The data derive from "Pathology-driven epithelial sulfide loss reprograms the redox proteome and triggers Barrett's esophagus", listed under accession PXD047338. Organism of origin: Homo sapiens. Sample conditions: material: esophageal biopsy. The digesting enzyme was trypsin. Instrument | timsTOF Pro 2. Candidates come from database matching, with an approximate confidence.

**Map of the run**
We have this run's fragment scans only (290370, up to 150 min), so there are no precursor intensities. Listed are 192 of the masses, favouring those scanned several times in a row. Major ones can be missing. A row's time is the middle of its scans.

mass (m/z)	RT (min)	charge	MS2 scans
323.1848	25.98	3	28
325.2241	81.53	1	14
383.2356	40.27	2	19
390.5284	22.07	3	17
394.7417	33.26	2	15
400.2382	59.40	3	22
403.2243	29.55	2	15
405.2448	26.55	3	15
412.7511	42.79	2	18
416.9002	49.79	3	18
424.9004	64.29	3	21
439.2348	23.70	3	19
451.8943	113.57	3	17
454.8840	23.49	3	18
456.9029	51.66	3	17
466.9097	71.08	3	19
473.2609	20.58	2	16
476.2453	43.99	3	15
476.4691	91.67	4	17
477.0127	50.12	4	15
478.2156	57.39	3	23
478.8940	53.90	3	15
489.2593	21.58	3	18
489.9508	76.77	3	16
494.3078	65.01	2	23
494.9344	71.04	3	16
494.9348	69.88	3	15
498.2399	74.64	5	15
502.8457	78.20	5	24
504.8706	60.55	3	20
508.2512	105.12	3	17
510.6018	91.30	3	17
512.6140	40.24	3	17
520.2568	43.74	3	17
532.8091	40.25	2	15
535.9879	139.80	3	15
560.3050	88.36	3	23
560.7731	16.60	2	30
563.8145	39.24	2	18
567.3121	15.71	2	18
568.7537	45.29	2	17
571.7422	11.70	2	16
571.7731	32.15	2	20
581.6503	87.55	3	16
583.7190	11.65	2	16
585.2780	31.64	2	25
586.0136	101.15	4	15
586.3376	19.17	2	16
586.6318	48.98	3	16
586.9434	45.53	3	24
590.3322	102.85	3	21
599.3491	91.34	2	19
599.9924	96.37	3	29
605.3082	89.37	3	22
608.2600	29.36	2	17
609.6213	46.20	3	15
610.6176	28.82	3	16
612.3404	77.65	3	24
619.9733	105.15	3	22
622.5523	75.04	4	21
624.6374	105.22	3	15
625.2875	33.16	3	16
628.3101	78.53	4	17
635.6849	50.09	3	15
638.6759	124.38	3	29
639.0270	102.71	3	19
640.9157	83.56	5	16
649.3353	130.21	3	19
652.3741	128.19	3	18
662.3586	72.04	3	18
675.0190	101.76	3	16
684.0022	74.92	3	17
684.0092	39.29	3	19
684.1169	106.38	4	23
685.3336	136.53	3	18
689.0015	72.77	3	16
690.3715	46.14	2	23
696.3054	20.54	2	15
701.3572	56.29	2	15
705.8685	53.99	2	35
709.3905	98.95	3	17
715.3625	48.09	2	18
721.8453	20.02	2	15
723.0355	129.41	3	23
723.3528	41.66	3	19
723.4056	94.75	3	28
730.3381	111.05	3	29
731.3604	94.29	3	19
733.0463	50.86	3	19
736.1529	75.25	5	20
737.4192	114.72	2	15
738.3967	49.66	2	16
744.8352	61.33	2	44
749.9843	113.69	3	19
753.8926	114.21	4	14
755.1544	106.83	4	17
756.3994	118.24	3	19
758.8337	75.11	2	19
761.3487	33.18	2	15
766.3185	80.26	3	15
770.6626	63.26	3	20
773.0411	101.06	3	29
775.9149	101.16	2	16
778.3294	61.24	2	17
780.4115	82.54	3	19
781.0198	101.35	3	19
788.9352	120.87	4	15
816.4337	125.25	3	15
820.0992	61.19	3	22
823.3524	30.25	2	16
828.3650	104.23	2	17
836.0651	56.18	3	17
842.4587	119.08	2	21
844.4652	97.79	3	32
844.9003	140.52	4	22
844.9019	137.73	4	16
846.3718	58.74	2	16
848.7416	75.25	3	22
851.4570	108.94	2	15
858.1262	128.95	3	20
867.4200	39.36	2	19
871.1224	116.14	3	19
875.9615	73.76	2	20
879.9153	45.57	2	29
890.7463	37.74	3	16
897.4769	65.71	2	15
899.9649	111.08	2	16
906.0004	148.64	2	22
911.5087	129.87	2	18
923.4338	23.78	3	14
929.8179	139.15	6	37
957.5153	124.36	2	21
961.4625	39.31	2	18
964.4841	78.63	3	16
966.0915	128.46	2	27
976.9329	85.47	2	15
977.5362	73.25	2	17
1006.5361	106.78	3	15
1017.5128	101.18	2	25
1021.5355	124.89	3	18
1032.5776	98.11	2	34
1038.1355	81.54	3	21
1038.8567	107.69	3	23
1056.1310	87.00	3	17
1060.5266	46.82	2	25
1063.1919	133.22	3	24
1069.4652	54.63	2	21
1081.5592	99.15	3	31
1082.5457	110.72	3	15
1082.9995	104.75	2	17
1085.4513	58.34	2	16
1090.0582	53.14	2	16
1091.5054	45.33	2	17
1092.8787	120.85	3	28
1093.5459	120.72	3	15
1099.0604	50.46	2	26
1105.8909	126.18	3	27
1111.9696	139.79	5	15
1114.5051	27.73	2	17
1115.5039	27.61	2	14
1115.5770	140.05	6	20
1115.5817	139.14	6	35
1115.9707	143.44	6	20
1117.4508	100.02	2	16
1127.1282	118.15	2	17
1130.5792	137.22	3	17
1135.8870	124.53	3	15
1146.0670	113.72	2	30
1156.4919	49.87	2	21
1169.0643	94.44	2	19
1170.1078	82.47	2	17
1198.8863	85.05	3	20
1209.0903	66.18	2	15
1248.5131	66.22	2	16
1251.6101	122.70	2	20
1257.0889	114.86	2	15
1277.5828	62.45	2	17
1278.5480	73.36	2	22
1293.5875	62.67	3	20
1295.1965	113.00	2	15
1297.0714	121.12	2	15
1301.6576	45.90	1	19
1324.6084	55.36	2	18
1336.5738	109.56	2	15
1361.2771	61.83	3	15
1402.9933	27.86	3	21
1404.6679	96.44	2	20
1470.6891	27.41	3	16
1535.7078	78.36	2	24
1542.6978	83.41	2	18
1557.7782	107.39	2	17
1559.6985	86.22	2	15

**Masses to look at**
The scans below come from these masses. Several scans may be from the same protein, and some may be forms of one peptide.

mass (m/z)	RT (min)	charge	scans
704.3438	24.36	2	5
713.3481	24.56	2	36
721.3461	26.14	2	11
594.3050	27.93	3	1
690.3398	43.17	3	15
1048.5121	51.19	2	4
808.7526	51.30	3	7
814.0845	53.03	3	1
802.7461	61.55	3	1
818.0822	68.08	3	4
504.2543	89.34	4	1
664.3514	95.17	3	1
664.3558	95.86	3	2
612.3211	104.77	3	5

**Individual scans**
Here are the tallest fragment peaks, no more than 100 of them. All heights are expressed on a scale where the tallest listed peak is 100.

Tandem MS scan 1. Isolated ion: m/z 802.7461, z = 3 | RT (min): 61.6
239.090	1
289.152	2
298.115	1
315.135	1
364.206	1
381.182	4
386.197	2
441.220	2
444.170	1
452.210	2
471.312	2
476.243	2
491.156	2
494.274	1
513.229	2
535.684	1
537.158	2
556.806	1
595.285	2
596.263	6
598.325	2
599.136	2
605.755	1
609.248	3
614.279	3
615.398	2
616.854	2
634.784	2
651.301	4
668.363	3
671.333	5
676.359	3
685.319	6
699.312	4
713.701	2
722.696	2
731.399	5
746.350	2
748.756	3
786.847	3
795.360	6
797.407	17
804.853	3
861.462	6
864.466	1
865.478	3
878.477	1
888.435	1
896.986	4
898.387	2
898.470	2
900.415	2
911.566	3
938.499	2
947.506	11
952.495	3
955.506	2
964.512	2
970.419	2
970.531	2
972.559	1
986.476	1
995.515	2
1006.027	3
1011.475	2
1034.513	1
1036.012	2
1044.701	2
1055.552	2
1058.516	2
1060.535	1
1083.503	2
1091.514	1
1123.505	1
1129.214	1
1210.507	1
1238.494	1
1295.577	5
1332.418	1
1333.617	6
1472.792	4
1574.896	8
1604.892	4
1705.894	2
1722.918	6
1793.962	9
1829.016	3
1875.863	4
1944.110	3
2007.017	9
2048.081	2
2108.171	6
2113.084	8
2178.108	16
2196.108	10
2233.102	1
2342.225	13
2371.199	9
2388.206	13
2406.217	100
Call: no confident match

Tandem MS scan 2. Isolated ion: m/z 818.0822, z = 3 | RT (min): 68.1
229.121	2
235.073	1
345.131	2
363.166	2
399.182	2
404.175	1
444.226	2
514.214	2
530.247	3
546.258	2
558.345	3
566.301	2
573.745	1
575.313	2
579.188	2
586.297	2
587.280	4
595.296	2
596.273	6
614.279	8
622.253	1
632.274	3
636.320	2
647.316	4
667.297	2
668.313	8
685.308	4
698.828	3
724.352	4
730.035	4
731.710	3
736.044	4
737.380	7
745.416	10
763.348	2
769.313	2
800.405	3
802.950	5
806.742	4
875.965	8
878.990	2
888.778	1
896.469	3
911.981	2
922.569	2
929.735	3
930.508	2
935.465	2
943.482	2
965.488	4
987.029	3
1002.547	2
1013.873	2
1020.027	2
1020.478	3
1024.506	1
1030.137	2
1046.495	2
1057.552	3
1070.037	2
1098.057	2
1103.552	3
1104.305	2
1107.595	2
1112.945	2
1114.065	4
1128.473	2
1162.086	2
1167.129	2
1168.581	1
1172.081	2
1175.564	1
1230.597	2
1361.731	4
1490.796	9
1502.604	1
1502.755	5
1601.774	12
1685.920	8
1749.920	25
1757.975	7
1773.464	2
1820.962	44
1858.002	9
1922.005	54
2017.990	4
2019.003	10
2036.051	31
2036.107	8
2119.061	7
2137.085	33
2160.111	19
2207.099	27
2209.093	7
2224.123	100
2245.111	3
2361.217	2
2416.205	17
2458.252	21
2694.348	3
Call: EVSTNTAM(+15.99)IQTSKTEIT(+27.99)ELRR [less likely, 10%]; else EVSTNTAM(+15.99)IQT(+27.99)SKTEITELRR [less likely, 10%]; else EVSTNTAM(+15.99)IQTSKT(+27.99)EITELRR [less likely, 10%]; else EVSTNTAM(+15.99)IQTS(+27.99)KTEITELRR [less likely, 5%]
Too few site-determining ions to place the modification firmly.
From: Keratin, type I cytoskeletal 13 (KRT13, P13646) (or a close relative), a common contaminant, if the peptide is right
Peak assignments (top candidate):
229.12  b2
399.18  b4-H2O
514.21  b5-NH3
614.28  b6-H2O
685.31  b7-H2O
745.42  y12++
1103.55  y19-H2O++
1162.09  y20++
1361.73  y11
1685.92  y14-CH4SO
1749.92  y14
1820.96  y15
1858.00  y16-CH4SO
1922.01  y16
2019.00  y17-NH3
2036.05  y17
2119.06  y18-H2O
2137.09  y18
2207.10  y19-NH3
2224.12  y19

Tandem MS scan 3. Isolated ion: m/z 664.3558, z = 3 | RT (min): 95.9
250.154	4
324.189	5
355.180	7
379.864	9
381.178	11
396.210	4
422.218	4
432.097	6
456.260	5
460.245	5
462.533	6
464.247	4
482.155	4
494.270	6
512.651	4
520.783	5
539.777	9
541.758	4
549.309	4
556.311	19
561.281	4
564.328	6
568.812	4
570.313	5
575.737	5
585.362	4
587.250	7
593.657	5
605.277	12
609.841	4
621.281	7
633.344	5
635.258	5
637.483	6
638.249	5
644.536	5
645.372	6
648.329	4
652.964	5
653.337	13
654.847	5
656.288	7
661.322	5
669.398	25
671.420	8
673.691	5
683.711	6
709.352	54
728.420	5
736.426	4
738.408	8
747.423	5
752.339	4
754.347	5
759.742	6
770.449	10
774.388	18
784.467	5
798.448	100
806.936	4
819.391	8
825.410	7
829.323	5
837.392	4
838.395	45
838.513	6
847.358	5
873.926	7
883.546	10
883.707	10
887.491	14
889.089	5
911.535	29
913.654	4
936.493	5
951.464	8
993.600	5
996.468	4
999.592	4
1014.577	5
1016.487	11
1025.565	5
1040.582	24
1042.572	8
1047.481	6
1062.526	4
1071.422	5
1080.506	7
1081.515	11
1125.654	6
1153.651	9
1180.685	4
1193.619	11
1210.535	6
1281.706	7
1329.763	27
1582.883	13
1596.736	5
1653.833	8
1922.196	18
Call: RTLQGLEIELQ(+0.98)SQLSM(+15.99)K [about even, 50%]; else RTIQGLEIELQ(+0.98)SQLSM(+15.99)K [about even, 50%]
Leucine and isoleucine cannot be told apart here.
From: Keratin, type I cytoskeletal 13 (KRT13, P13646) (or a close relative), a common contaminant
Peak assignments (top candidate):
250.15  b4++
355.18  y6++
381.18  y3
456.26  b8++
494.27  y4
520.78  b9++
556.31  b5
568.81  b10-NH3++
633.34  b11-NH3++
669.40  b6
709.35  y6
770.45  a7
798.45  b7
838.40  y7
911.54  b8
951.46  y8
1040.58  b9
1062.53  y9-H2O
1080.51  y9
1125.65  a10
1153.65  b10
1193.62  y10

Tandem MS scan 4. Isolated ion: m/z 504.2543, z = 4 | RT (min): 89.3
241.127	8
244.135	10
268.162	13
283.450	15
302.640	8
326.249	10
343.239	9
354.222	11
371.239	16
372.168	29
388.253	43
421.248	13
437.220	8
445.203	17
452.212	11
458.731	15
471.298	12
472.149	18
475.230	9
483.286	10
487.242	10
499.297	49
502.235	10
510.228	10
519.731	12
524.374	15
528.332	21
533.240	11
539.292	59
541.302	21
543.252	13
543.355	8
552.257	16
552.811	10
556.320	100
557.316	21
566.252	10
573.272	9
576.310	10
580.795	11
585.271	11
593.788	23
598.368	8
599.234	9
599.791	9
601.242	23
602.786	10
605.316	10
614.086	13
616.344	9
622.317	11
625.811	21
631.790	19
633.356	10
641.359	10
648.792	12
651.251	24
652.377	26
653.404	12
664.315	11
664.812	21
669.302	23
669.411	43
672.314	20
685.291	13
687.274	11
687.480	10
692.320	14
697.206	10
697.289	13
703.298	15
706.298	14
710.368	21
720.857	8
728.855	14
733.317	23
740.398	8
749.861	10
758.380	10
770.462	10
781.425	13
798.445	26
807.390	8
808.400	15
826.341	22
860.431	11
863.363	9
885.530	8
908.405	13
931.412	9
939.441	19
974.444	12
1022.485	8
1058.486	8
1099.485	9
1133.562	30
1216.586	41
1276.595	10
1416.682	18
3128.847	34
Call: unassigned

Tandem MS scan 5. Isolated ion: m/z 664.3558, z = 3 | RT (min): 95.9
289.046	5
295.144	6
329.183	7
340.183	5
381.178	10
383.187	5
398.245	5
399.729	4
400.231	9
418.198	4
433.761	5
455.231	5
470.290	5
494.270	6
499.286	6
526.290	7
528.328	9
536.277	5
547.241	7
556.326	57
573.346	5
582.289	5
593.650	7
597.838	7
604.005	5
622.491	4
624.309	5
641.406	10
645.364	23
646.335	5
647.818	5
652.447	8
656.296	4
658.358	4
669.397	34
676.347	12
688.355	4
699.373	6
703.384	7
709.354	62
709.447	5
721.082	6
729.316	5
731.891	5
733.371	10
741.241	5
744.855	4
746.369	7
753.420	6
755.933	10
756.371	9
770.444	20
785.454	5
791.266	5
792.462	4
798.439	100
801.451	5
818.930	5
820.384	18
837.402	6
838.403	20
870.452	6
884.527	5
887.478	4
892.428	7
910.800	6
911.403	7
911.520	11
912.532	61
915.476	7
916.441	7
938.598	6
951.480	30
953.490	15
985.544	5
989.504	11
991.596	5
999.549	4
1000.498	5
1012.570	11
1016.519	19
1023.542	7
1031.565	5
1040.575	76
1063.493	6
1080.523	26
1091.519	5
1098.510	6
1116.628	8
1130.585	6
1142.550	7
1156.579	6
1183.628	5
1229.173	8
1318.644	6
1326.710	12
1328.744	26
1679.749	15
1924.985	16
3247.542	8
Call: RTLQGLEIELQ(+0.98)SQLSM(+15.99)K [about even, 50%]; else RTIQGLEIELQ(+0.98)SQLSM(+15.99)K [about even, 50%]
Leucine and isoleucine cannot be told apart here.
From: Keratin, type I cytoskeletal 13 (KRT13, P13646) (or a close relative), a common contaminant
Peak assignments (top candidate):
329.18  int(SQL)
381.18  y3
399.73  b7++
494.27  y4
528.33  a5
556.33  b5
641.41  a6
658.36  precursor-H2O+++
669.40  b6
709.35  y6
798.44  b7
820.38  y7-H2O
838.40  y7
887.48  y8-CH4SO
911.52  b8
951.48  y8
1016.52  y9-CH4SO
1023.54  b9-NH3
1040.58  b9
1063.49  y9-NH3
1080.52  y9

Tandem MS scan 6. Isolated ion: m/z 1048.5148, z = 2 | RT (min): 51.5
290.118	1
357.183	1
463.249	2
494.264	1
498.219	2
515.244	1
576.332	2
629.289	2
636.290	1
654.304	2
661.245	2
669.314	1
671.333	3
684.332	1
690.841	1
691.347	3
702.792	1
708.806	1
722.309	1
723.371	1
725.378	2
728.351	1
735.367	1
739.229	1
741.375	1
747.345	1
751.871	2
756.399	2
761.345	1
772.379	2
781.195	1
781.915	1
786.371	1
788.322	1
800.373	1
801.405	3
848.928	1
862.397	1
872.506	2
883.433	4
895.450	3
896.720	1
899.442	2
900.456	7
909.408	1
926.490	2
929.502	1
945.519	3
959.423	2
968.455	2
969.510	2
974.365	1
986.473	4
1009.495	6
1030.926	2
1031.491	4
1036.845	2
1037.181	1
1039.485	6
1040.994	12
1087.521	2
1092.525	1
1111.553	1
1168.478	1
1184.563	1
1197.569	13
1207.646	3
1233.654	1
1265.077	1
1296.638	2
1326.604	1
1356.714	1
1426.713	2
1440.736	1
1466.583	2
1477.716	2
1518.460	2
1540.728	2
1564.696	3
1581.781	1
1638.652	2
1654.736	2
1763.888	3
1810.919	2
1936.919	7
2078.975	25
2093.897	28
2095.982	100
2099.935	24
Call: SAELNK(+27.99)EVSTNTAM(+15.99)IQTSK [about even, 40%]
From: Keratin, type I cytoskeletal 13 (KRT13, P13646) (or a close relative), a common contaminant, if the peptide is right
Peak assignments:
463.25  y4
498.22  b5-NH3
515.24  b5
576.33  y5
654.30  b6-NH3
671.33  b6
723.37  y6
772.38  a7
800.37  b7
895.45  y8
899.44  b8
968.46  b9-H2O
986.47  b9
1009.50  y9
1087.52  b10
1092.53  y10-H2O
1197.57  y11
1296.64  y12
1581.78  y14

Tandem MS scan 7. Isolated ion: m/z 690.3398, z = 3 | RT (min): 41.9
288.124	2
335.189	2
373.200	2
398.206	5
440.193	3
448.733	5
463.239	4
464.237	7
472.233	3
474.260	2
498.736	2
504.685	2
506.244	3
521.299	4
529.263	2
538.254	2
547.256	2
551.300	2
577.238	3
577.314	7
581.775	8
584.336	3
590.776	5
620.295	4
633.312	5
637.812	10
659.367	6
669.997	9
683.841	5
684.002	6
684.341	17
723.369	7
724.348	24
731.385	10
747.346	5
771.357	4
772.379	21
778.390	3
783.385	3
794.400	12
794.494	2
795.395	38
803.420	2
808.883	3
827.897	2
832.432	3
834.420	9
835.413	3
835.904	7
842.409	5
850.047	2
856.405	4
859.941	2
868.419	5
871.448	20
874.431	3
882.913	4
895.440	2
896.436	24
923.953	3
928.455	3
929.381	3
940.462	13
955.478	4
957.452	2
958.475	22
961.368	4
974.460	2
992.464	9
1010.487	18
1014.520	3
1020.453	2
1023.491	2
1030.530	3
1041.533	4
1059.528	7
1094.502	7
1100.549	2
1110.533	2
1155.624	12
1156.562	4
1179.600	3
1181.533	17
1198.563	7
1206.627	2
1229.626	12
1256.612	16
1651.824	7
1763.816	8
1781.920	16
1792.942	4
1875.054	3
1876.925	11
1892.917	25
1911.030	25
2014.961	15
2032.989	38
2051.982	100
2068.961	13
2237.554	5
Call: SAELNKEVSTNTAM(+15.99)IQ(+0.98)TSK [almost certain, 98%]
From: Keratin, type I cytoskeletal 13 (KRT13, P13646) (or a close relative), a common contaminant
Peak assignments:
288.12  b3
335.19  y3
398.21  y7++
464.24  y4
547.26  y10-H2O++
577.31  y5
590.78  y11-H2O++
637.81  b12++
684.34  precursor-H2O+++
724.35  y6
772.38  b7
794.40  b15-H2O++
795.40  y7
871.45  b8
896.44  y8
940.46  b9-H2O
958.48  b9
992.46  y9-H2O
1010.49  y9
1041.53  b10-H2O
1059.53  b10
1094.50  y10-NH3
1156.56  b11-NH3
1181.53  y11-NH3
1198.56  y11
1256.61  b12-H2O
1781.92  y16
1892.92  y17-H2O

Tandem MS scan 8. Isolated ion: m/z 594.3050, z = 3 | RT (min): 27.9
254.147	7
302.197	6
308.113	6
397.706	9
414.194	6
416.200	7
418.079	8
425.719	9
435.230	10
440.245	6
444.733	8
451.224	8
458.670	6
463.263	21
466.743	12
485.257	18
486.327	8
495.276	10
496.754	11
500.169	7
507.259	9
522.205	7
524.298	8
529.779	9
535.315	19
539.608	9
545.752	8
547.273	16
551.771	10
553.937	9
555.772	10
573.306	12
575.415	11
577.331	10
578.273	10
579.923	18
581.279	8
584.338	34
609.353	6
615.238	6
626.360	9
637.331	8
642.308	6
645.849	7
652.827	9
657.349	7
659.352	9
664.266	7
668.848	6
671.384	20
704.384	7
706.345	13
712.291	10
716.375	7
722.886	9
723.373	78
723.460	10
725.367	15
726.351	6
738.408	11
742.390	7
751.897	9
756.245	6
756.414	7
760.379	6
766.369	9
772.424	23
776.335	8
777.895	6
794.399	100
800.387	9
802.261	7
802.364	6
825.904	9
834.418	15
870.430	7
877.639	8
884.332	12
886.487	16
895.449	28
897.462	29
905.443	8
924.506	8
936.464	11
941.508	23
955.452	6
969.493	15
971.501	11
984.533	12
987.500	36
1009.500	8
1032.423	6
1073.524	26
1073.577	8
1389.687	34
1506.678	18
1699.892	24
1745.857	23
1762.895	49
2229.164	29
Call: LNKEVSTNTAM(+15.99)IQTSK [highly likely, 90%]
From: Keratin, type I cytoskeletal 13 (KRT13, P13646) (or a close relative), a common contaminant
Peak assignments:
397.71  y7++
435.23  b8-NH3++
485.26  b9-H2O++
529.78  b10++
547.27  y10-NH3++
555.77  y10++
584.34  b5
671.38  b6
706.35  y6-NH3
723.37  y6
772.42  b7
794.40  y7
825.90  y15-NH3++
834.42  y15++
895.45  y8
969.49  b9-H2O
987.50  b9
1009.50  y9

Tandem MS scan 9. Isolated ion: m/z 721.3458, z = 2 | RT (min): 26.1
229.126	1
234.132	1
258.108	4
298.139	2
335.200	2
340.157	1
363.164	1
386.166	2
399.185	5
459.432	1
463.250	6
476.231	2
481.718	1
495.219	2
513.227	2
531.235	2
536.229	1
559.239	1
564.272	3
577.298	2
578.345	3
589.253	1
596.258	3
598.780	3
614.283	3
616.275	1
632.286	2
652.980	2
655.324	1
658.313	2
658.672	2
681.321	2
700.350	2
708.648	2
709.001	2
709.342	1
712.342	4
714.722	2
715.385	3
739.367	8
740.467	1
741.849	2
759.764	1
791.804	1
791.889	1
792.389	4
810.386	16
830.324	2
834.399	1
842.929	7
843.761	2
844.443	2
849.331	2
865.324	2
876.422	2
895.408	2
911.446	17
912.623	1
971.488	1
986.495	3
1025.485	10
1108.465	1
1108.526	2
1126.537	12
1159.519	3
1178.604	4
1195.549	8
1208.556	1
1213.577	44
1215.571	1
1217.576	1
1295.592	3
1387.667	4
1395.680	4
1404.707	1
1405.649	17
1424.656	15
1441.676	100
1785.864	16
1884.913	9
Call: EVSTNTAM(+31.99)IQTSK [highly likely, 90%]
From: Keratin, type I cytoskeletal 13 (KRT13, P13646) (or a close relative), a common contaminant
Peak assignments:
298.14  b3-H2O
399.19  b4-H2O
463.25  y4
513.23  b5-H2O
531.24  b5
598.78  y11-NH3++
614.28  b6-H2O
632.29  b6
712.34  precursor-H2O++
739.37  y6
792.39  y7-H2O
849.33  b8-NH3
911.45  y8
1025.49  y9
1108.53  y10-H2O
1126.54  y10
1195.55  y11-H2O
1208.56  b11
1213.58  y11
1295.59  b12
1441.68  precursor

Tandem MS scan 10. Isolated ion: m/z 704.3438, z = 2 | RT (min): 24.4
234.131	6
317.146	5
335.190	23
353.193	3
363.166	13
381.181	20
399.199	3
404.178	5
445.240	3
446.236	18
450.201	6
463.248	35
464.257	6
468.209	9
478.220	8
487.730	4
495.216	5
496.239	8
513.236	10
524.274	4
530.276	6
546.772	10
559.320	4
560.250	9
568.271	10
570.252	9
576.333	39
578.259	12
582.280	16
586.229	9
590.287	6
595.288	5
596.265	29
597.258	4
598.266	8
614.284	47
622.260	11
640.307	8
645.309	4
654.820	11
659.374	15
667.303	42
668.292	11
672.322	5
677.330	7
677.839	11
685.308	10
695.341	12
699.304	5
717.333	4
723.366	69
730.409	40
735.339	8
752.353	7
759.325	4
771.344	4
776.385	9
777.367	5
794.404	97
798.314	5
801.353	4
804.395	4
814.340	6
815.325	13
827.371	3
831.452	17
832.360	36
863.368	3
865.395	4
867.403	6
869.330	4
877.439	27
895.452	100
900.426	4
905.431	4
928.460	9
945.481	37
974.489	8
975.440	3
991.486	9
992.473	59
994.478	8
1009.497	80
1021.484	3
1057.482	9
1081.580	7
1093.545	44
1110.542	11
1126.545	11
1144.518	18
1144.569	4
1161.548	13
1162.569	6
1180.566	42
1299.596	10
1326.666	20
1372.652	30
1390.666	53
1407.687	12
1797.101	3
Compared with scan 8, this peptide measures about 373.22 Da lighter. Recurring here: that scan's y6, y7, y8 and y9. Moved by the same mass: scan 8's b9 to 614.28 (b6 here).
Call: EVS(-18.01)TNTAM(+15.99)IQTSK [more likely than not, 75%]; else EVST(-18.01)NTAM(+15.99)IQTSK [less likely, 10%]
Too few site-determining ions to place the modification firmly.
From: Keratin, type I cytoskeletal 13 (KRT13, P13646) (or a close relative), a common contaminant
Peak assignments (top candidate):
317.15  int(TNT)
335.19  y3
381.18  b4-H2O
445.24  y4-H2O
463.25  y4
495.22  b5-H2O
496.24  y9-H2O++
513.24  b5
546.77  y10-H2O++
576.33  y5
590.29  y11++
596.27  b6-H2O
597.26  b6-NH3
614.28  b6
659.37  y6-CH4SO
667.30  b7-H2O
668.29  b7-NH3
685.31  b7
695.34  precursor-H2O++
723.37  y6
730.41  y7-CH4SO
776.39  y7-H2O
777.37  y7-NH3
794.40  y7
814.34  b8-H2O
815.33  b8-NH3
831.45  y8-CH4SO
832.36  b8
877.44  y8-H2O
895.45  y8
991.49  y9-H2O
992.47  y9-NH3
1009.50  y9
1110.54  y10
1161.55  y11-H2O

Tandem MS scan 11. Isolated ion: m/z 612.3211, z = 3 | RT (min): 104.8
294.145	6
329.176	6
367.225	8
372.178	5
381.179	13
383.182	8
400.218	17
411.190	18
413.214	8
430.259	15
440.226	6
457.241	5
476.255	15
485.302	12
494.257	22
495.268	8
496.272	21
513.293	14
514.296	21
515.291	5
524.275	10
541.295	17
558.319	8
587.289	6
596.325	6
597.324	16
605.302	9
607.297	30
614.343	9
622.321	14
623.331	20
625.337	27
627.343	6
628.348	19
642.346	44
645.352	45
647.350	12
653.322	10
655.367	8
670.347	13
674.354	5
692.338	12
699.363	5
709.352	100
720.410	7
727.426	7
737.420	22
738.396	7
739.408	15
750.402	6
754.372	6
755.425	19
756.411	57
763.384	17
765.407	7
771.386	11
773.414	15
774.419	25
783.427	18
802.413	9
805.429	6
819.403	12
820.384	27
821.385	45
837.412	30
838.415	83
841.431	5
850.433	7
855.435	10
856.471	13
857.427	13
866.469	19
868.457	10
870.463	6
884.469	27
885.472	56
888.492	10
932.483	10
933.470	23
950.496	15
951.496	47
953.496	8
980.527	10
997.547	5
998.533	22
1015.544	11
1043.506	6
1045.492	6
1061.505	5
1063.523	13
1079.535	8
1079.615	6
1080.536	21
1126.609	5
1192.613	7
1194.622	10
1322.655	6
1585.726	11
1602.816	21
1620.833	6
Call: TLQGLEIELQSQLSM(+15.99)K with an M+1 precursor [highly likely, 90%]
From: Keratin, type I cytoskeletal 13 (KRT13, P13646) (or a close relative), a common contaminant
Peak assignments:
294.15  y2
372.18  int(EIE)
381.18  y3
400.22  b4
457.24  int(LQSQ)
476.26  y4-H2O
494.26  y4
496.27  b5-NH3
513.29  b5
514.30  b5 isotope
558.32  y5-CH4SO
605.30  y5-NH3
622.32  y5
642.35  b6
645.35  y6-CH4SO
709.35  y6
737.42  b7-H2O
738.40  b7-NH3
755.43  b7
773.41  y7-CH4SO
774.42  y7-CH4SO isotope
819.40  y7-H2O
820.38  y7-NH3
821.39  y7-NH3 isotope
837.41  y7
838.42  y7 isotope
856.47  a8
866.47  b8-H2O
884.47  b8
885.47  b8 isotope
932.48  y8-H2O
933.47  y8-NH3
950.50  y8
951.50  y8 isotope
980.53  b9-NH3
997.55  b9
1015.54  y9-CH4SO
1079.54  y9
1080.54  y9 isotope
1192.61  y10
1194.62  b11-H2O
1602.82  y14-NH3

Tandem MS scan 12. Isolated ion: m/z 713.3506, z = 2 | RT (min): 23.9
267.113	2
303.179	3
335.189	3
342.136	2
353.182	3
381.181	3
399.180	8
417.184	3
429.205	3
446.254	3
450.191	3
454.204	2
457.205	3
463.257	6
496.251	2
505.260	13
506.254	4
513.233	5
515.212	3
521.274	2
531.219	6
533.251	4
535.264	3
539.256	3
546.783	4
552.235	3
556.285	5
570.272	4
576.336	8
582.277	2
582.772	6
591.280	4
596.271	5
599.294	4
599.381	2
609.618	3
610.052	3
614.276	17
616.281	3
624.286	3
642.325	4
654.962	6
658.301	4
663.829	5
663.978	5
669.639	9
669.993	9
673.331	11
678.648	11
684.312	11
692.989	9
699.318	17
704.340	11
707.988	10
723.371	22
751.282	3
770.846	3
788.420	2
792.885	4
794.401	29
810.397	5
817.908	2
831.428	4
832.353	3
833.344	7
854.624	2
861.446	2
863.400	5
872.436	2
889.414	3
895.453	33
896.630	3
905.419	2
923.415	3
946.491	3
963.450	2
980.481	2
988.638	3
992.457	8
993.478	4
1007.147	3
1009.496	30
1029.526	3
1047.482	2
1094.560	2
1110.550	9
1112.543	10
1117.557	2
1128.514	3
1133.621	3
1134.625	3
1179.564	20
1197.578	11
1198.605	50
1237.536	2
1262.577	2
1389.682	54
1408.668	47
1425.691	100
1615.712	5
Compared with scan 8, this peptide measures about 355.21 Da lighter. Shared peaks include scan 8's y6, y7, y8 and y9.
Call: EVSTNTAM(+15.99)IQTSK [almost certain, 99%]
From: Keratin, type I cytoskeletal 13 (KRT13, P13646) (or a close relative), a common contaminant
Peak assignments:
335.19  y3
353.18  y6-H2O++
399.18  b4-H2O
463.26  y4
496.25  y9-H2O++
505.26  y9++
513.23  b5-H2O
576.34  y5
599.29  y11++
614.28  b6-H2O
704.34  precursor-H2O++
723.37  y6
794.40  y7
832.35  b8-H2O
833.34  b8-NH3
895.45  y8
963.45  b9
992.46  y9-NH3
1009.50  y9
1110.55  y10
1179.56  y11-H2O
1197.58  y11
1262.58  b12-NH3
1425.69  precursor

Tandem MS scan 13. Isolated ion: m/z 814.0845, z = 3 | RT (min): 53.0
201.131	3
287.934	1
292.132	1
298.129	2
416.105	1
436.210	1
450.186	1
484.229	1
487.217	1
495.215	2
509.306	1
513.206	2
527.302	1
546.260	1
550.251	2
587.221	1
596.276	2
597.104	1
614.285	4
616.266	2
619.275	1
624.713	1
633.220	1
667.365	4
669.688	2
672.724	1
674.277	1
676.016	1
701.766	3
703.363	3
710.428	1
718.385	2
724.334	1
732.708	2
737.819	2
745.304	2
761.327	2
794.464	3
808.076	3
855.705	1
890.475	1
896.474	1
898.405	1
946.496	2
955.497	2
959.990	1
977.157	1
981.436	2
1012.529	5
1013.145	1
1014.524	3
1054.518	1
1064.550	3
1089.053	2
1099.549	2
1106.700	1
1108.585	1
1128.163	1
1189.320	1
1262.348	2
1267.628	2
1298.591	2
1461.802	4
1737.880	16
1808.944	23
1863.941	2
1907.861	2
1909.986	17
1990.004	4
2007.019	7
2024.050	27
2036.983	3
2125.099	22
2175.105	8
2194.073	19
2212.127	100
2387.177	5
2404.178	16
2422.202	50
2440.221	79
Call: EVSTNTAM(+31.99)IQTSKTEITELRR [about even, 40%]
From: Keratin, type I cytoskeletal 13 (KRT13, P13646) (or a close relative), a common contaminant, if the peptide is right
Peak assignments:
614.29  b6-H2O
667.37  y11++
808.08  precursor-H2O+++
896.47  y15-NH3++
946.50  y16-H2O++
955.50  y16++
1012.53  y17++
1054.52  y18-NH3++
1461.80  y12
1808.94  y15
1909.99  y16
2007.02  y17-NH3
2024.05  y17
2125.10  y18
2194.07  y19-H2O
2212.13  y19
2440.22  precursor

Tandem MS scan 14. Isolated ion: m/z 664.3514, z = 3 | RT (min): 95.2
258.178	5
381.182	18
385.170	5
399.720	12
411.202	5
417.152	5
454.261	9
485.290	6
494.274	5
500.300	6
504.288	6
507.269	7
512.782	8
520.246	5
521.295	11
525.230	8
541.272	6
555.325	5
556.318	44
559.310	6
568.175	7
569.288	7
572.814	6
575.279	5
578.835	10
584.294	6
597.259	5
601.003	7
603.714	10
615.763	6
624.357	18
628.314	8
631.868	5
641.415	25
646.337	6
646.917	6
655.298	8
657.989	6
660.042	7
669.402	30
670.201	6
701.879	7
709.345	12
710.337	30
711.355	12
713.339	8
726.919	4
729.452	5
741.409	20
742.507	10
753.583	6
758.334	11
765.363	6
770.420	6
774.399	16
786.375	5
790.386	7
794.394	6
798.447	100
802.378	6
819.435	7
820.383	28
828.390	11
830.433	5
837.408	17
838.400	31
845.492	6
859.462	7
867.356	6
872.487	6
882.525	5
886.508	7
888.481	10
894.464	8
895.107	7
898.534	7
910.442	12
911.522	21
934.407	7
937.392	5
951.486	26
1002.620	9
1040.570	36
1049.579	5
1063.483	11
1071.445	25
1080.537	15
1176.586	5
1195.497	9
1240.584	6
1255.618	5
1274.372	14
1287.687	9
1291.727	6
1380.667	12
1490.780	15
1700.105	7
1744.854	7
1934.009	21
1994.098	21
Call: RTLQGLEIELQSQ(+0.98)LSM(+15.99)K [less likely, 35%]; else RTIQGLEIELQSQ(+0.98)LSM(+15.99)K [less likely, 35%]; else RTLQGLEIELQ(+0.98)SQLSM(+15.99)K [less likely, 25%]
From: Keratin, type I cytoskeletal 13 (KRT13, P13646) (or a close relative), a common contaminant
Peak assignments (top candidate):
381.18  y3
399.72  b7++
494.27  y4
556.32  b5
559.31  y5-CH4SO
646.34  y6-CH4SO
669.40  b6
710.34  y6
774.40  y7-CH4SO
798.45  b7
820.38  y7-H2O
838.40  y7
911.52  b8
951.49  y8
1040.57  b9
1063.48  y9-NH3
1080.54  y9
1176.59  y10-NH3

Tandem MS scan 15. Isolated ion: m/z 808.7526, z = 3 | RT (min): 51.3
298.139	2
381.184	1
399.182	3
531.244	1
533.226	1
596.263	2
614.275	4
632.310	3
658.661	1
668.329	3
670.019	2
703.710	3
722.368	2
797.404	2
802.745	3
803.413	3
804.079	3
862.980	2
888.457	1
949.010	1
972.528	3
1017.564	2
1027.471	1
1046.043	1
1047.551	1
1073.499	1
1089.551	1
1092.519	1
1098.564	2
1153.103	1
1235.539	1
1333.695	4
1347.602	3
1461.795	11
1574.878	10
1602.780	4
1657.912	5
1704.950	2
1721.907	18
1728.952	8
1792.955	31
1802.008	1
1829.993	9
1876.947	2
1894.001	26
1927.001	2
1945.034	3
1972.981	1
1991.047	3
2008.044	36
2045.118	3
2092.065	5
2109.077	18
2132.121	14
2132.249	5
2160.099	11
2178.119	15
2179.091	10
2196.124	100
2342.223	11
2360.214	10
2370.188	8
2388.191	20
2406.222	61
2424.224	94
Against scan 12, this peptide measures about 998.55 Da heavier. Shifted by that mass: scan 12's y4 to 1461.80 (y12 here), y5 to 1574.88 (y13 here), y6 to 1721.91 (y14 here), y7 to 1792.96 (y15 here), y8 to 1894.00 (y16 here).
Call: EVSTNTAM(+15.99)IQTSKTEITELRR [highly likely, 90%]
From: Keratin, type I cytoskeletal 13 (KRT13, P13646) (or a close relative), a common contaminant
Peak assignments:
298.14  b3-H2O
399.18  b4-H2O
531.24  b5
614.28  b6-H2O
802.75  precursor-H2O+++
1017.56  y8
1046.04  y18-H2O++
1073.50  b10-H2O
1089.55  y19-H2O++
1098.56  y19++
1461.80  y12
1574.88  y13
1657.91  y14-CH4SO
1721.91  y14
1728.95  y15-CH4SO
1792.96  y15
1829.99  y16-CH4SO
1894.00  y16
2008.04  y17
2092.07  y18-NH3
2109.08  y18
2132.12  y19-CH4SO
2178.12  y19-H2O
2179.09  y19-NH3
2196.12  y19
2424.22  precursor

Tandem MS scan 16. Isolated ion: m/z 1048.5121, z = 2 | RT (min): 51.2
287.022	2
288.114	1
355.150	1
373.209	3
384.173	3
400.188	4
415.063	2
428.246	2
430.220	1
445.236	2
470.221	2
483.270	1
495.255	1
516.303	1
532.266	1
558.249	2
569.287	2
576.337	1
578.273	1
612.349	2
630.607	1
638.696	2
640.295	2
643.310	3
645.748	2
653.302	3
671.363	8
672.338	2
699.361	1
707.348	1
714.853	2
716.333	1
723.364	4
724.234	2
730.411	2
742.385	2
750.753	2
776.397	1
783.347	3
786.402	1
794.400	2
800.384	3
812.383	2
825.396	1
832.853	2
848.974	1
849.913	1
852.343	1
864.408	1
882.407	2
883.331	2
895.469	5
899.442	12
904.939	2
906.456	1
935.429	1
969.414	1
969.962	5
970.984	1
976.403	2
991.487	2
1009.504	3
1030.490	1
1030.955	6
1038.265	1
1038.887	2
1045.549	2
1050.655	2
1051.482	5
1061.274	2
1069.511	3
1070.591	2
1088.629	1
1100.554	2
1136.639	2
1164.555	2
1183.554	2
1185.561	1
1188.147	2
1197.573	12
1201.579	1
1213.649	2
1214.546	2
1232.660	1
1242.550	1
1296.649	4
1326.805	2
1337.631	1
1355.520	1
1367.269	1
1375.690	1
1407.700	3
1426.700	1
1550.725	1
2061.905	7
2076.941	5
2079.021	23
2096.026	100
Call: SAELNK(+27.99)EVSTNTAM(+15.99)IQTSK [less likely, 35%]
From: Keratin, type I cytoskeletal 13 (KRT13, P13646) (or a close relative), a common contaminant, if the peptide is right
Peak assignments:
288.11  b3
445.24  y4-H2O
576.34  y5
643.31  b12-NH3++
723.36  y6
730.41  y7-CH4SO
776.40  y7-H2O
783.35  b7-NH3
794.40  y7
800.38  b7
882.41  b8-NH3
895.47  y8
899.44  b8
904.94  y16++
991.49  y9-H2O
1009.50  y9
1069.51  b10-H2O
1183.55  b11-H2O
1197.57  y11
1201.58  b11
1296.65  y12
1407.70  y13-H2O
2096.03  precursor

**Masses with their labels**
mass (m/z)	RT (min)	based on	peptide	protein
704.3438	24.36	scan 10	EVS(-18.01)TNTAM(+15.99)IQTSK (site uncertain)	KRT13 (or a close relative), a contaminant
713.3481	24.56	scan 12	EVSTNTAM(+15.99)IQTSK	KRT13 (or a close relative), a contaminant
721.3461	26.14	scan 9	EVSTNTAM(+31.99)IQTSK	KRT13 (or a close relative), a contaminant
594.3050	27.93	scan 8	LNKEVSTNTAM(+15.99)IQTSK	KRT13 (or a close relative), a contaminant
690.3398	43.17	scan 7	SAELNKEVSTNTAM(+15.99)IQ(+0.98)TSK	KRT13 (or a close relative), a contaminant
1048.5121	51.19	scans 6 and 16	SAELNK(+27.99)EVSTNTAM(+15.99)IQTSK (only a guess)	KRT13 (or a close relative), a contaminant, if the peptide is right
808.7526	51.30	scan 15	EVSTNTAM(+15.99)IQTSKTEITELRR	KRT13 (or a close relative), a contaminant
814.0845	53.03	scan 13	EVSTNTAM(+31.99)IQTSKTEITELRR (only a guess)	KRT13 (or a close relative), a contaminant, if the peptide is right
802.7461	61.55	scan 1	no label	-
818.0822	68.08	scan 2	EVSTNTAM(+15.99)IQTSKTEIT(+27.99)ELRR (only a guess)	KRT13 (or a close relative), a contaminant, if the peptide is right
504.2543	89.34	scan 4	no label	-
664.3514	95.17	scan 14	RTLQGLEIELQSQ(+0.98)LSM(+15.99)K (site uncertain)	KRT13 (or a close relative), a contaminant
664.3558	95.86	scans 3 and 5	RTLQGLEIELQ(+0.98)SQLSM(+15.99)K (I or L uncertain)	KRT13 (or a close relative), a contaminant
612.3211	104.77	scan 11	TLQGLEIELQSQLSM(+15.99)K with an M+1 precursor	KRT13 (or a close relative), a contaminant

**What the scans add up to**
- Scans 3, 5, 7, 8, 9, 10, 11, 12, 14 and 15: 6 peptides of Keratin, type I cytoskeletal 13 (KRT13, P13646), a common contaminant. These scans cover residues 300-342 of its 458 residues. 2 of the peptides could also come from a close relative. Scans 2, 6, 13 and 16 may belong here too.